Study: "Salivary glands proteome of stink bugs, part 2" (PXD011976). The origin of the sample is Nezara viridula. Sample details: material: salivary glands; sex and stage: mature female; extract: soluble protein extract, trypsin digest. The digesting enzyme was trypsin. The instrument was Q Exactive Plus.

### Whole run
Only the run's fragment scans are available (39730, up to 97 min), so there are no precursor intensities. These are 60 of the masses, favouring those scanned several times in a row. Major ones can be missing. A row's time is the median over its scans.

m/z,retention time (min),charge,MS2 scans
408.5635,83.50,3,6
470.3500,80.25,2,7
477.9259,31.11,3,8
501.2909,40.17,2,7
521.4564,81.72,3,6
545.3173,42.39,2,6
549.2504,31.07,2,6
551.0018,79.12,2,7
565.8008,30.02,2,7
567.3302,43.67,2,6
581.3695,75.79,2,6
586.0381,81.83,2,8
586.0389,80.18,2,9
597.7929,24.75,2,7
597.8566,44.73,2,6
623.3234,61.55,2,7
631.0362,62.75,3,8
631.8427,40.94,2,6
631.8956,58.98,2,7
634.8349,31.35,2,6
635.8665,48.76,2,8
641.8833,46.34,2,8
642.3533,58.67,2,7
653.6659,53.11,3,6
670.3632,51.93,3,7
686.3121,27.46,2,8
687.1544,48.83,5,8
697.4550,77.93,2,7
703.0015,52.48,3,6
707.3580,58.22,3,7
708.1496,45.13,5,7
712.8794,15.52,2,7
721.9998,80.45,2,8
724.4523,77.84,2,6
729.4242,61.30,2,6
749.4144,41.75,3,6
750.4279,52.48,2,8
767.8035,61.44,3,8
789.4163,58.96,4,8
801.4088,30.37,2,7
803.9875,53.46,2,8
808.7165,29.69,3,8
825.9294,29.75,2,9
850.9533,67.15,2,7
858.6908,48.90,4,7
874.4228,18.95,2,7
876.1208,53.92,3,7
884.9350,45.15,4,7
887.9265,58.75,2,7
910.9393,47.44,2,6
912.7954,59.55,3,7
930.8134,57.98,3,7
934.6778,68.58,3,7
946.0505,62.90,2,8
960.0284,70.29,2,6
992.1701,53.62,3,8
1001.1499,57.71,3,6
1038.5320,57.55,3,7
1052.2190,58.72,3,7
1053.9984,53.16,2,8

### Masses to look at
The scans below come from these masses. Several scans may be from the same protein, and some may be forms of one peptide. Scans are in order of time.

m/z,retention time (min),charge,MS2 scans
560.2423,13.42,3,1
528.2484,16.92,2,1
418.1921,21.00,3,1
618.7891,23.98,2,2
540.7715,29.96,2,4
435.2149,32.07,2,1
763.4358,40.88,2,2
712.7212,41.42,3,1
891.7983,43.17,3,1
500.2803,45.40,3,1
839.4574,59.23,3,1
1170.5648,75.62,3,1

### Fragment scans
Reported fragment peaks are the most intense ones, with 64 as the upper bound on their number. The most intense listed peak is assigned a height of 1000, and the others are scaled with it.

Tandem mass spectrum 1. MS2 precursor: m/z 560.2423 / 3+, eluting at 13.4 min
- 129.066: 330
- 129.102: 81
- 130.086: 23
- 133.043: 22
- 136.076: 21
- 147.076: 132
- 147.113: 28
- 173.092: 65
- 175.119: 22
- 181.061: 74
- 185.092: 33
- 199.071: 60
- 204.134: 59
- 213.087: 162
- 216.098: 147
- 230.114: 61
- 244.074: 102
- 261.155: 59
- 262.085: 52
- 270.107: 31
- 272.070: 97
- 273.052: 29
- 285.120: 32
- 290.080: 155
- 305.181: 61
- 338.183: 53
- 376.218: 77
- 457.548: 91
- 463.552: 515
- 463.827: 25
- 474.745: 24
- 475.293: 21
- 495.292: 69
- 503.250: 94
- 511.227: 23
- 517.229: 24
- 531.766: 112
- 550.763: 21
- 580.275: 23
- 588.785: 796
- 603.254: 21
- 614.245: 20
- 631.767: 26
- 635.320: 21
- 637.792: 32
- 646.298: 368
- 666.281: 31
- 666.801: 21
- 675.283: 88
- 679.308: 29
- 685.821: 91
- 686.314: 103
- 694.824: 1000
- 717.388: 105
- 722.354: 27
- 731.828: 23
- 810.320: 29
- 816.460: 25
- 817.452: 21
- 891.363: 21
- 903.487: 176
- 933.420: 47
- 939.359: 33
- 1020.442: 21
Peak annotations: 147.113 -> y1+ +K, 204.134 -> y2+ +G, 305.181 -> y3+ +T, 376.218 -> y4+ +A, 475.293 -> y5+ +V, 635.320 -> y6+ +C[Carbamidomethyl], 722.354 -> y7+ +S, 603.254 -> y11++, 631.767 -> y12++ +G, 675.283 -> y13++ +S, 731.828 -> y14++ +L, 517.229 -> y15+++ +S, 129.102 -> y1-H2O+, 130.086 -> y1-NH3+, 666.281 -> y13-H2O++, 199.071 -> b2-H2O+, 810.320 -> b8-H2O+, 939.359 -> b9-H2O+, 133.043 -> C(cam) immonium
Top hit: ESLSGHGC[Carbamidomethyl]ESC[Carbamidomethyl]VATGK
Certainty: fairly high

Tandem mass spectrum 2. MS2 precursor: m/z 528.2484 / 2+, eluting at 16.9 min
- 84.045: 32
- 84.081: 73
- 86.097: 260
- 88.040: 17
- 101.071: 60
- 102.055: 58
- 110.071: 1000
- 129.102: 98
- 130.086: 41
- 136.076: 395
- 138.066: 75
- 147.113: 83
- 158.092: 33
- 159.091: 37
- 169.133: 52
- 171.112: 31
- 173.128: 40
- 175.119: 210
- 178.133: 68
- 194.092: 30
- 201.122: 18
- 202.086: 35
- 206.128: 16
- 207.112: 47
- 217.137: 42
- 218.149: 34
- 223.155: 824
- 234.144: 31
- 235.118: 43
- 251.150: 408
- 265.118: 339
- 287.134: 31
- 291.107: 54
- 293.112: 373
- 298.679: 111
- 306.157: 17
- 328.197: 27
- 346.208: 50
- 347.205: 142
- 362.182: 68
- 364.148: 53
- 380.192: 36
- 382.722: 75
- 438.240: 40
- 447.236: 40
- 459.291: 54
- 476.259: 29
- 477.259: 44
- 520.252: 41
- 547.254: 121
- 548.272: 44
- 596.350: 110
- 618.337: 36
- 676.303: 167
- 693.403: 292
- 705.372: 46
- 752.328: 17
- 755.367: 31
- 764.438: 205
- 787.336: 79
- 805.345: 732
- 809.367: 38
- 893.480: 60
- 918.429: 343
Peak annotations: 175.119 -> y1+ +R, 676.303 -> y5+, 805.345 -> y6+ +E, 918.429 -> y7+ +I, 251.150 -> b2+ +HI, 380.192 -> b3+ +E, 752.328 -> b6+ +EGW, 158.092 -> y1-NH3+, 287.134 -> y2-NH3+, 787.336 -> y6-H2O+, 362.182 -> b3-H2O+, 223.155 -> a2+, 84.045 -> E-H2O immonium, 86.097 -> L/I immonium, 102.055 -> E immonium, 110.071 -> H immonium, 159.091 -> W immonium
Top hit: HIEEGWER
Certainty: high
Likely also present: YEAPHLQAK (2+), giving 147.113 -> y1+, 218.149 -> y2+, 293.112 -> b2+, 346.208 -> y3+, 364.148 -> b3+, 459.291 -> y4+, 596.350 -> y5+, 693.403 -> y6+, 764.438 -> y7+, 893.480 -> y8+

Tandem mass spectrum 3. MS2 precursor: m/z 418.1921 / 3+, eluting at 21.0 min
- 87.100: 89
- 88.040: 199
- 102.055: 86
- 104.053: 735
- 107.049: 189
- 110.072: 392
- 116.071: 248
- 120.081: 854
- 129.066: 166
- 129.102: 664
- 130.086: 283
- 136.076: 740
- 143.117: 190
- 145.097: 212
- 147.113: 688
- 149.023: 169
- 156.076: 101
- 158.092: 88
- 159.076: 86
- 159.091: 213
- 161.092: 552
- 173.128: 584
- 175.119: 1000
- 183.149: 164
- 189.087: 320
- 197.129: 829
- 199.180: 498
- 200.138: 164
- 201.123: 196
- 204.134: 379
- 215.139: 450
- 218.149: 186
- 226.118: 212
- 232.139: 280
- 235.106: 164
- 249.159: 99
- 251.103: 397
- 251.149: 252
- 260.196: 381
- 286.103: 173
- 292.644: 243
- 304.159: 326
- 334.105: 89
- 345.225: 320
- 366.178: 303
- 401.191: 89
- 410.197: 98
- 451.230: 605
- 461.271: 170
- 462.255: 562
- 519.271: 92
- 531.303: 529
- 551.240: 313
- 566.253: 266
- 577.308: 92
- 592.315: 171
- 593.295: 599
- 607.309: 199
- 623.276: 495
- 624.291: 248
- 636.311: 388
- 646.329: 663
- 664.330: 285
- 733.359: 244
Peak annotations: 175.119 -> y1+ +R, 304.159 -> y2+ +E, 451.230 -> y3+ +F, 226.118 -> y3++, 566.253 -> y4+ +D, 623.276 -> y5+ +G, 251.149 -> b2+ +LH, 366.178 -> b3+ +D, 158.092 -> y1-NH3+, 88.040 -> D immonium, 102.055 -> E immonium, 110.072 -> H immonium, 120.081 -> F immonium, 136.076 -> Y immonium
Top hit: LHDYTGDFER
Certainty: high
Likely also present: TSDWIGR (2+), giving 189.087 -> b2+, 232.139 -> y2+, 345.225 -> y3+, 531.303 -> y4+, 646.329 -> y5+, 733.359 -> y6+

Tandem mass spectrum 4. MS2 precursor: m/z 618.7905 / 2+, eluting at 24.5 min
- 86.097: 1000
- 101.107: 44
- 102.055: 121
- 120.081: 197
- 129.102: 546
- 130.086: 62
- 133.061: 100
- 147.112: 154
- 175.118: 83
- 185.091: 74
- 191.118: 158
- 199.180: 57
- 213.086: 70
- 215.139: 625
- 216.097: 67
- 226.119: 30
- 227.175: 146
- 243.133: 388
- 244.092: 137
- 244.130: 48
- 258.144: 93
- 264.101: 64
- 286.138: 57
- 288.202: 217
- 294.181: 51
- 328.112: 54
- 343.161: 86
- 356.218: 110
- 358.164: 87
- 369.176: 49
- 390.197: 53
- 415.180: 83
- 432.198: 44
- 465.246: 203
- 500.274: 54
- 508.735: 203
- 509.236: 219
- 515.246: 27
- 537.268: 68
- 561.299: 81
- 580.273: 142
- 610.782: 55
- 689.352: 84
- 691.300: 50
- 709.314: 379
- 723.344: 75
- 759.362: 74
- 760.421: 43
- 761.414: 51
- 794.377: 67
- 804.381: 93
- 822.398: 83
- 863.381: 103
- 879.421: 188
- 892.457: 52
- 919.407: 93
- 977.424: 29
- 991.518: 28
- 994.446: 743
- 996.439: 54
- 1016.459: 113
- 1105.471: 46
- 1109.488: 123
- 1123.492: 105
Peak annotations: 147.112 -> y1+ +K, 294.181 -> y2+ +F, 465.246 -> y4+ +GN, 580.273 -> y5+ +D, 709.314 -> y6+ +E, 822.398 -> y7+ +I, 879.421 -> y8+ +G, 994.446 -> y9+ +D, 1123.492 -> y10+ +E, 243.133 -> b2+ +LE, 358.164 -> b3+ +D, 415.180 -> b4+ +G, 129.102 -> y1-H2O+, 130.086 -> y1-NH3+, 691.300 -> y6-H2O+, 804.381 -> y7-H2O+, 977.424 -> y9-NH3+, 1105.471 -> y10-H2O+, 215.139 -> a2+, 286.138 -> int DGI, 86.097 -> L/I immonium, 101.107 -> K immonium, 102.055 -> E immonium, 120.081 -> F immonium
Top hit: LEDGIEDGNFK
Certainty: high
Likely also present: AFPDDGAGTDLR (2+), giving 175.118 -> y1+, 288.202 -> y2+, 561.299 -> y5+, 689.352 -> y7+, 919.407 -> y9+, 1016.459 -> y10+

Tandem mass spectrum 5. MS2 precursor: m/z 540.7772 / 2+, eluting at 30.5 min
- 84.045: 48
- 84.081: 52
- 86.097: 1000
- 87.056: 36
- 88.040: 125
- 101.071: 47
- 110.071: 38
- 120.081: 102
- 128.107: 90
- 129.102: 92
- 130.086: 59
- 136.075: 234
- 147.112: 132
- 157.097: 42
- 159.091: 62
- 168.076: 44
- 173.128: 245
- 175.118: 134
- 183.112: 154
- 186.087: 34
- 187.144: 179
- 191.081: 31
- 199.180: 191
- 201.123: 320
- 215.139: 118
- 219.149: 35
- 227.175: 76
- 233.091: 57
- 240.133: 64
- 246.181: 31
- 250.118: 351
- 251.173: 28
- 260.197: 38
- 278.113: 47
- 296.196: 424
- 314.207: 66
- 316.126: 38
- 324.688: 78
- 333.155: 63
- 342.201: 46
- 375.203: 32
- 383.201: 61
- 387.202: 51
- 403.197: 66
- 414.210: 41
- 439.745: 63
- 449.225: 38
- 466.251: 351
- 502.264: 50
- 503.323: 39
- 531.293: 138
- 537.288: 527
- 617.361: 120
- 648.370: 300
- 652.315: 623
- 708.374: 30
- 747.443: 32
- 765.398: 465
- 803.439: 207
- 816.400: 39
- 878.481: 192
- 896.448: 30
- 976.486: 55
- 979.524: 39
Peak annotations: 147.112 -> y1+ +K, 260.197 -> y2+ +L, 503.323 -> y5+ +SGV, 617.361 -> y6+ +N, 803.439 -> y7+ +W, 278.113 -> b2+ +NY, 129.102 -> y1-H2O+, 130.086 -> y1-NH3+, 87.056 -> a1+, 250.118 -> a2+, 84.081 -> K-NH3 immonium, 86.097 -> L/I immonium, 136.075 -> Y immonium, 159.091 -> W immonium
Top hit: NYWNSGVLK
Certainty: high

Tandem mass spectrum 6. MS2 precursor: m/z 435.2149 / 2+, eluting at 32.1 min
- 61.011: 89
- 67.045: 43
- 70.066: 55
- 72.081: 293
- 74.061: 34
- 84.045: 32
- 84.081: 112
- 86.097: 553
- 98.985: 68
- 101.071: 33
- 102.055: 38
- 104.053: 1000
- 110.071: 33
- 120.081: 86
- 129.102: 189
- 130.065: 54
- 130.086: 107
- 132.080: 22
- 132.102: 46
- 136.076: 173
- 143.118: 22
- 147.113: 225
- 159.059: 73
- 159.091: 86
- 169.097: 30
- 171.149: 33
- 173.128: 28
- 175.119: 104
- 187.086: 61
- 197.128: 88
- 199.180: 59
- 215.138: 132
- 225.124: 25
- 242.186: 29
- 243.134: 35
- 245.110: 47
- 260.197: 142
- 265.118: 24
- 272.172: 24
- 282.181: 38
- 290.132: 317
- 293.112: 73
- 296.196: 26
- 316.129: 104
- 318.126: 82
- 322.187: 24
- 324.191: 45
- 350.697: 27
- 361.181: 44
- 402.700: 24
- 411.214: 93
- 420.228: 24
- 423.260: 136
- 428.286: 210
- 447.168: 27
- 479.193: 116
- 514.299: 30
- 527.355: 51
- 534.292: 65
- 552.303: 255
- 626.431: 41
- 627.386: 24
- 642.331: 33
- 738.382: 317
Peak annotations: nothing assigned
Top hit: no peptide assigned

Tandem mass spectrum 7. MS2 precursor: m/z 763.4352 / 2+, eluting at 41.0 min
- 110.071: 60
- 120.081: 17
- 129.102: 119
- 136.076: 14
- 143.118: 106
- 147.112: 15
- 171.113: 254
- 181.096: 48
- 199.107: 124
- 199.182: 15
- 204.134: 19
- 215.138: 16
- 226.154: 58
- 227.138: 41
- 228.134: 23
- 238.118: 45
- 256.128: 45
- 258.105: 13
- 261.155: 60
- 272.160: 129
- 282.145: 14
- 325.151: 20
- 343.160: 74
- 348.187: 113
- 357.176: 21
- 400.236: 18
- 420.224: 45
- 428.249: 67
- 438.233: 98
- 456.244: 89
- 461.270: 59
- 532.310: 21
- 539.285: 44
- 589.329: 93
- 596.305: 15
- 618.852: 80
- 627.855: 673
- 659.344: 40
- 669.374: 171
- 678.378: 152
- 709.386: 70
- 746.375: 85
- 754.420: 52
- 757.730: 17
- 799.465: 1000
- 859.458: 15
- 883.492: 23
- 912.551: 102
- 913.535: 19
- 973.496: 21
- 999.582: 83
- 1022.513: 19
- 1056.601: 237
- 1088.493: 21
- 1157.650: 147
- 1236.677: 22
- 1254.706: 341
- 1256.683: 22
Peak annotations: 147.112 -> y1+ +K, 204.134 -> y2+ +G, 261.155 -> y3+ +G, 348.187 -> y4+ +S, 461.270 -> y5+ +L, 532.310 -> y6+ +A, 589.329 -> y7+ +G, 799.465 -> y9+ +PL, 400.236 -> y9++, 912.551 -> y10+ +L, 999.582 -> y11+ +S, 1056.601 -> y12+ +G, 1157.650 -> y13+ +T, 1254.706 -> y14+ +P, 627.855 -> y14++, 678.378 -> y15++ +T, 171.113 -> b2+ +GL, 272.160 -> b3+ +T, 129.102 -> y1-H2O+, 618.852 -> y14-H2O++, 669.374 -> y15-H2O++, 596.305 -> b7-H2O+, 709.386 -> b8-H2O+, 143.118 -> a2+, 754.420 -> prec-H2O++, 181.096 -> int TP-H2O, 199.107 -> int TP, 215.138 -> int LT, 238.118 -> int PTG-H2O, 256.128 -> int PTG, 343.160 -> int PTGS, 357.176 -> int TPTG, 456.244 -> int PTGSL
Top hit: GLTPTGSLPLGALSGGK
Certainty: high

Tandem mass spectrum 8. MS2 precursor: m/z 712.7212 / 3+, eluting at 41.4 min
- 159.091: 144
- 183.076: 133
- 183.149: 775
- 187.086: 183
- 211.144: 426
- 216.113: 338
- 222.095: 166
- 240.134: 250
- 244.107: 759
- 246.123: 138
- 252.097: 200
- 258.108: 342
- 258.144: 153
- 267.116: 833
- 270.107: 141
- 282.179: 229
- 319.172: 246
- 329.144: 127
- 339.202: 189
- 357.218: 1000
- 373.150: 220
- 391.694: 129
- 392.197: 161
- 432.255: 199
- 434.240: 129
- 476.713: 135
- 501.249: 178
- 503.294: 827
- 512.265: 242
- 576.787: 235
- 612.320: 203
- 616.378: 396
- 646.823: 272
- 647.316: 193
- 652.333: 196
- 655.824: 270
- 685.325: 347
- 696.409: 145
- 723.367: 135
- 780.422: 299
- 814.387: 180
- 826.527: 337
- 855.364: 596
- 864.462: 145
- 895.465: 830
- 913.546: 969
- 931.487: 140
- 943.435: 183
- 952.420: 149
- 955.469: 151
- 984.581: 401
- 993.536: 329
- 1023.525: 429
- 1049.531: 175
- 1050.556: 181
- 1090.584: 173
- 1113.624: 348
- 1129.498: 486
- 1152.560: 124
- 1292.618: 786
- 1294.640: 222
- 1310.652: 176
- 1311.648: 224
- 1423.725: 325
Peak annotations: 319.172 -> y3+ +SGR, 432.255 -> y4+ +L, 503.294 -> y5+ +A, 616.378 -> y6+ +I, 357.218 -> y7++ +P, 913.546 -> y9+ +SI, 984.581 -> y10+ +A, 1113.624 -> y11+ +E, 244.107 -> b2+ +GW, 373.150 -> b3+ +E, 501.249 -> b4+ +K, 685.325 -> b6+ +PS, 391.694 -> b7++ +P, 895.465 -> b8+ +I, 1023.525 -> b9+ +Q, 512.265 -> b9++, 1152.560 -> b10+ +E, 576.787 -> b10++, 655.824 -> b12++ +AS, 1423.725 -> b13+ +I, 696.409 -> y7-NH3+, 1292.618 -> b12-H2O+, 216.113 -> a2+, 183.149 -> int PI-CO, 211.144 -> int PI, 240.134 -> int EK-H2O, 258.108 -> int QE, 258.144 -> int EK, 282.179 -> int PIA, 329.144 -> int QEA, 339.202 -> int PIQ, 652.333 -> int PSPIQE, 159.091 -> W immonium
Top hit: GWEKPSPIQEASIPIALSGR
Certainty: high

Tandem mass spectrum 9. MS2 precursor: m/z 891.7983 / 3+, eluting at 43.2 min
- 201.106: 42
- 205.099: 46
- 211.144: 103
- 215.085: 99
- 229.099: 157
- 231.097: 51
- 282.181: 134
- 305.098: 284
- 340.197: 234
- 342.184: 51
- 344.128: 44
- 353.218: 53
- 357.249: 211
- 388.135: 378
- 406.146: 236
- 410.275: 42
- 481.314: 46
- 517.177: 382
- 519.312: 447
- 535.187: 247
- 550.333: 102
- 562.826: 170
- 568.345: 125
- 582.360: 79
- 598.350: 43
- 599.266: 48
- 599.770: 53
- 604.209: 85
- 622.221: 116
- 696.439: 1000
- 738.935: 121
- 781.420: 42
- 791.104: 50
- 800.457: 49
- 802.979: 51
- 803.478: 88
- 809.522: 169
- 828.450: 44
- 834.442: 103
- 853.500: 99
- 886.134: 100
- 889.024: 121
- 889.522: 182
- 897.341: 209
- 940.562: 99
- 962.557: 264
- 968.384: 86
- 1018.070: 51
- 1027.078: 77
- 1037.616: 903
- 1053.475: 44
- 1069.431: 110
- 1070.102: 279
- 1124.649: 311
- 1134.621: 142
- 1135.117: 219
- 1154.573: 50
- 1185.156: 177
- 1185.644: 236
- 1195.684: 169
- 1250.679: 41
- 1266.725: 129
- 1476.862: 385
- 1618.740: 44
Peak annotations: 357.249 -> y3+ +PIK, 696.439 -> y6+ +PNK, 809.522 -> y7+ +I, 940.562 -> y8+ +M, 1037.616 -> y9+ +P, 519.312 -> y9++, 1124.649 -> y10+ +S, 562.826 -> y10++, 1195.684 -> y11+ +A, 598.350 -> y11++, 1266.725 -> y12+ +A, 1476.862 -> y14+ +PL, 738.935 -> y14++, 802.979 -> y15++ +K, 853.500 -> y16++ +T, 889.024 -> y17++ +A, 962.557 -> y18++ +F, 1070.102 -> y20++ +SQ, 1134.621 -> y21++ +E, 1185.156 -> y22++ +T, 305.098 -> b2+ +[Acetyl]-MM, 406.146 -> b3+ +T, 535.187 -> b4+ +E, 622.221 -> b5+ +S, 897.341 -> b7+ +QF, 968.384 -> b8+ +A, 1069.431 -> b9+ +T, 599.266 -> b10++ +K, 582.360 -> y5-NH3+, 1018.070 -> y19-NH3++, 388.135 -> b3-H2O+, 517.177 -> b4-H2O+, 604.209 -> b5-H2O+, 201.106 -> int PM-CO, 211.144 -> int PL, 229.099 -> int PM, 231.097 -> int TE, 282.181 -> int PLA, 340.197 -> int PNK, 342.184 -> int PMI, 353.218 -> int PLAA, 410.275 -> int KPLA, 550.333 -> int PNKPI, 599.770 -> b10++ isotope, 803.478 -> y15++ isotope, 889.522 -> y17++ isotope, 1135.117 -> y21++ isotope
Top hit: [Acetyl]-MMTESQFATKPLAASPMIPNKPIK
Certainty: high

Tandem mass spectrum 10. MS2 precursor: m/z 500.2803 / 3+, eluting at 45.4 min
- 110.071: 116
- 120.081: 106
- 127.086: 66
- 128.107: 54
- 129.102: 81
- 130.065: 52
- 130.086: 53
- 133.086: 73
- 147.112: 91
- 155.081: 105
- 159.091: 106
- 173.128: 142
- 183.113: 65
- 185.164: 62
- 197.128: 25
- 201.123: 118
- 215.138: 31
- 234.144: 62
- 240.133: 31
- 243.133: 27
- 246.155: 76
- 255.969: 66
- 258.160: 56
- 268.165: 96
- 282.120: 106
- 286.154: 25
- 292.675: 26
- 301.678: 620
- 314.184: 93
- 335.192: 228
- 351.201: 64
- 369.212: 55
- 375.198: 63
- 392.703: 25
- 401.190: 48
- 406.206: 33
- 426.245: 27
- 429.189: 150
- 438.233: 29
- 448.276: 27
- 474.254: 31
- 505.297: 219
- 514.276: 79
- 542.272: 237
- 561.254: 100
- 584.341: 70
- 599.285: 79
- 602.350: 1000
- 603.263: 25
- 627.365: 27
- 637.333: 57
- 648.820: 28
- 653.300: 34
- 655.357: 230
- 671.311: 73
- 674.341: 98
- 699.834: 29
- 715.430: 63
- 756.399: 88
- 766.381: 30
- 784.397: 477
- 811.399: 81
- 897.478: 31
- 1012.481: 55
Peak annotations: 147.112 -> y1+ +K, 234.144 -> y2+ +S, 335.192 -> y3+ +T, 448.276 -> y4+ +I, 505.297 -> y5+ +G, 602.350 -> y6+ +P, 301.678 -> y6++, 715.430 -> y7+ +L, 282.120 -> b3+ +SGH, 429.189 -> b4+ +F, 542.272 -> b5+ +L, 655.357 -> b6+ +L, 784.397 -> b7+ +E, 392.703 -> b7++, 897.478 -> b8+ +L, 129.102 -> y1-H2O+, 130.086 -> y1-NH3+, 584.341 -> y6-H2O+, 292.675 -> y6-H2O++, 766.381 -> b7-H2O+, 401.190 -> a4+, 514.276 -> a5+, 627.365 -> a6+, 756.399 -> a7+, 127.086 -> int PG-CO, 155.081 -> int PG, 197.128 -> int IT-H2O, 215.138 -> int IT, 243.133 -> int LE, 268.165 -> int LPG, 369.212 -> int PGIT, 110.071 -> H immonium, 120.081 -> F immonium
Top hit: SGHFLLELPGITSK
Certainty: high

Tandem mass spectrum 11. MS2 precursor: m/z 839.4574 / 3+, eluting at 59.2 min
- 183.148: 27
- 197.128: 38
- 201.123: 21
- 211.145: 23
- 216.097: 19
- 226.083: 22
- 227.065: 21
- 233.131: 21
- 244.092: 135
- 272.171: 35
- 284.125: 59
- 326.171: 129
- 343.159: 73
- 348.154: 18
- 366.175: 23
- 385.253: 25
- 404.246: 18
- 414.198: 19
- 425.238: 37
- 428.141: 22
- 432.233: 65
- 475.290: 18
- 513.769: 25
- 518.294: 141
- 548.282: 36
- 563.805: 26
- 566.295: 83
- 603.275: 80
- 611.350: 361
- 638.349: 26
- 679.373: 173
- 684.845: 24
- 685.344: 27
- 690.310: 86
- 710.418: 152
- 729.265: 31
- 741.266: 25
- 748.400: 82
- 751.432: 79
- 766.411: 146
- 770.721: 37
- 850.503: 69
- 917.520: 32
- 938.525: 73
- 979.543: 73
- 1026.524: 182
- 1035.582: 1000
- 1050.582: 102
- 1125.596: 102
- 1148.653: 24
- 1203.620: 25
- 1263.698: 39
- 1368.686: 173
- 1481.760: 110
Peak annotations: 272.171 -> y2+ +PR, 385.253 -> y3+ +L, 611.350 -> y5+ +PE, 710.418 -> y6+ +V, 938.525 -> y8+ +VE, 1035.582 -> y9+ +P, 518.294 -> y9++, 1148.653 -> y10+ +I, 1263.698 -> y11+ +D, 366.175 -> b3+ +DLH, 566.295 -> b5+ +SL, 679.373 -> b6+ +I, 766.411 -> b7+ +S, 432.233 -> b8++ +P, 1026.524 -> b9+ +Y, 513.769 -> b9++, 1125.596 -> b10+ +V, 1368.686 -> b12+ +QD, 684.845 -> b12++, 1481.760 -> b13+ +I, 548.282 -> b5-H2O+, 748.400 -> b7-H2O+, 201.123 -> a2+, 183.148 -> int IP-CO, 197.128 -> int PV, 211.145 -> int IP, 216.097 -> int QD-CO, 244.092 -> int QD, 326.171 -> int DIP, 343.159 -> int VQD, 348.154 -> int SPY, 425.238 -> int DIPV, 603.275 -> int PYVQD, 685.344 -> b12++ isotope
Top hit: DLHSLISPYVQDIPVEVPELPR
Certainty: fairly high

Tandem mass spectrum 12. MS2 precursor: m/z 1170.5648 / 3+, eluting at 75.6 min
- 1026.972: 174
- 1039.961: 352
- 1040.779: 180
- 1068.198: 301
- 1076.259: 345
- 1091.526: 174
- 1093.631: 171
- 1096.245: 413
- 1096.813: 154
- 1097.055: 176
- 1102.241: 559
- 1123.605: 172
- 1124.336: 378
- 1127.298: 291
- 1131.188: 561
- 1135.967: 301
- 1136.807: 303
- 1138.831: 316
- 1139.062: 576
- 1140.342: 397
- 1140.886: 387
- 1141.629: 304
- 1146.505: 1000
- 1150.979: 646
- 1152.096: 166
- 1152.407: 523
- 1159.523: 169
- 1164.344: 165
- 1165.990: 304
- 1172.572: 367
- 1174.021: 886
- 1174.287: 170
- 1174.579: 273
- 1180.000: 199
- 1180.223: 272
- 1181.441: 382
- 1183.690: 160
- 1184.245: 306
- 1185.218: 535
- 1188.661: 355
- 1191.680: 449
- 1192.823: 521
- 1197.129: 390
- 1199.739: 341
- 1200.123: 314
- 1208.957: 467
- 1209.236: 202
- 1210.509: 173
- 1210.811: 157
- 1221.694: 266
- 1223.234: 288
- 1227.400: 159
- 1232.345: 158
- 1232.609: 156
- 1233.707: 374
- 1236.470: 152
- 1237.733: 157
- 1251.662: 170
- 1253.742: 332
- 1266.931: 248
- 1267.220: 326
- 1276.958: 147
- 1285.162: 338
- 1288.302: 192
Peak annotations: nothing assigned
Top hit: unknown

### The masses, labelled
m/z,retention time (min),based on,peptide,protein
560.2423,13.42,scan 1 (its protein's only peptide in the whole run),ESLSGHGC[Carbamidomethyl]ESC[Carbamidomethyl]VATGK,Methylosome protein 50 (A0A9P0E6D5) (rests on one peptide)
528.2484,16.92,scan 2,HIEEGWER,Sulfotransferase domain-containing protein (A0A9P0HGT7)
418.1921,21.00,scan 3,LHDYTGDFER,Sulfotransferase domain-containing protein (A0A9P0HGT7)
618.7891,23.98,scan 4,LEDGIEDGNFK,RNA helicase (A0A9P0HRX4)
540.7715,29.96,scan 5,NYWNSGVLK,MICOS complex subunit MIC13 (A0A9P0HLU3)
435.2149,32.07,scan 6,unassigned,-
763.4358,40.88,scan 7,GLTPTGSLPLGALSGGK,Serine/threonine specific protein phosphatases domain-containing protein (A0A9P0MUG4)
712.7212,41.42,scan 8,GWEKPSPIQEASIPIALSGR,RNA helicase (A0A9P0HRX4)
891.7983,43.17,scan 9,[Acetyl]-MMTESQFATKPLAASPMIPNKPIK,RNA helicase (A0A9P0HRX4)
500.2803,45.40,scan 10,SGHFLLELPGITSK,MICOS complex subunit MIC13 (A0A9P0HLU3)
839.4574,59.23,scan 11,DLHSLISPYVQDIPVEVPELPR,MICOS complex subunit MIC13 (A0A9P0HLU3)
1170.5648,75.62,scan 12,unassigned,-

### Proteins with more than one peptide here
- Scans 2 and 3: 2 peptides of Sulfotransferase domain-containing protein (NEZAVI_LOCUS10503, A0A9P0HGT7). These scans cover residues 189-198 and 216-223 of its 335 residues.
- Scans 4, 8 and 9: 3 peptides of RNA helicase (NEZAVI_LOCUS14867, A0A9P0HRX4). These scans cover residues 1-24, 75-94 and 432-442 of its 442 residues.
- Scans 5, 10 and 11: 3 peptides of MICOS complex subunit MIC13 (NEZAVI_LOCUS12512, A0A9P0HLU3). These scans cover residues 39-60 and 70-92 of its 114 residues.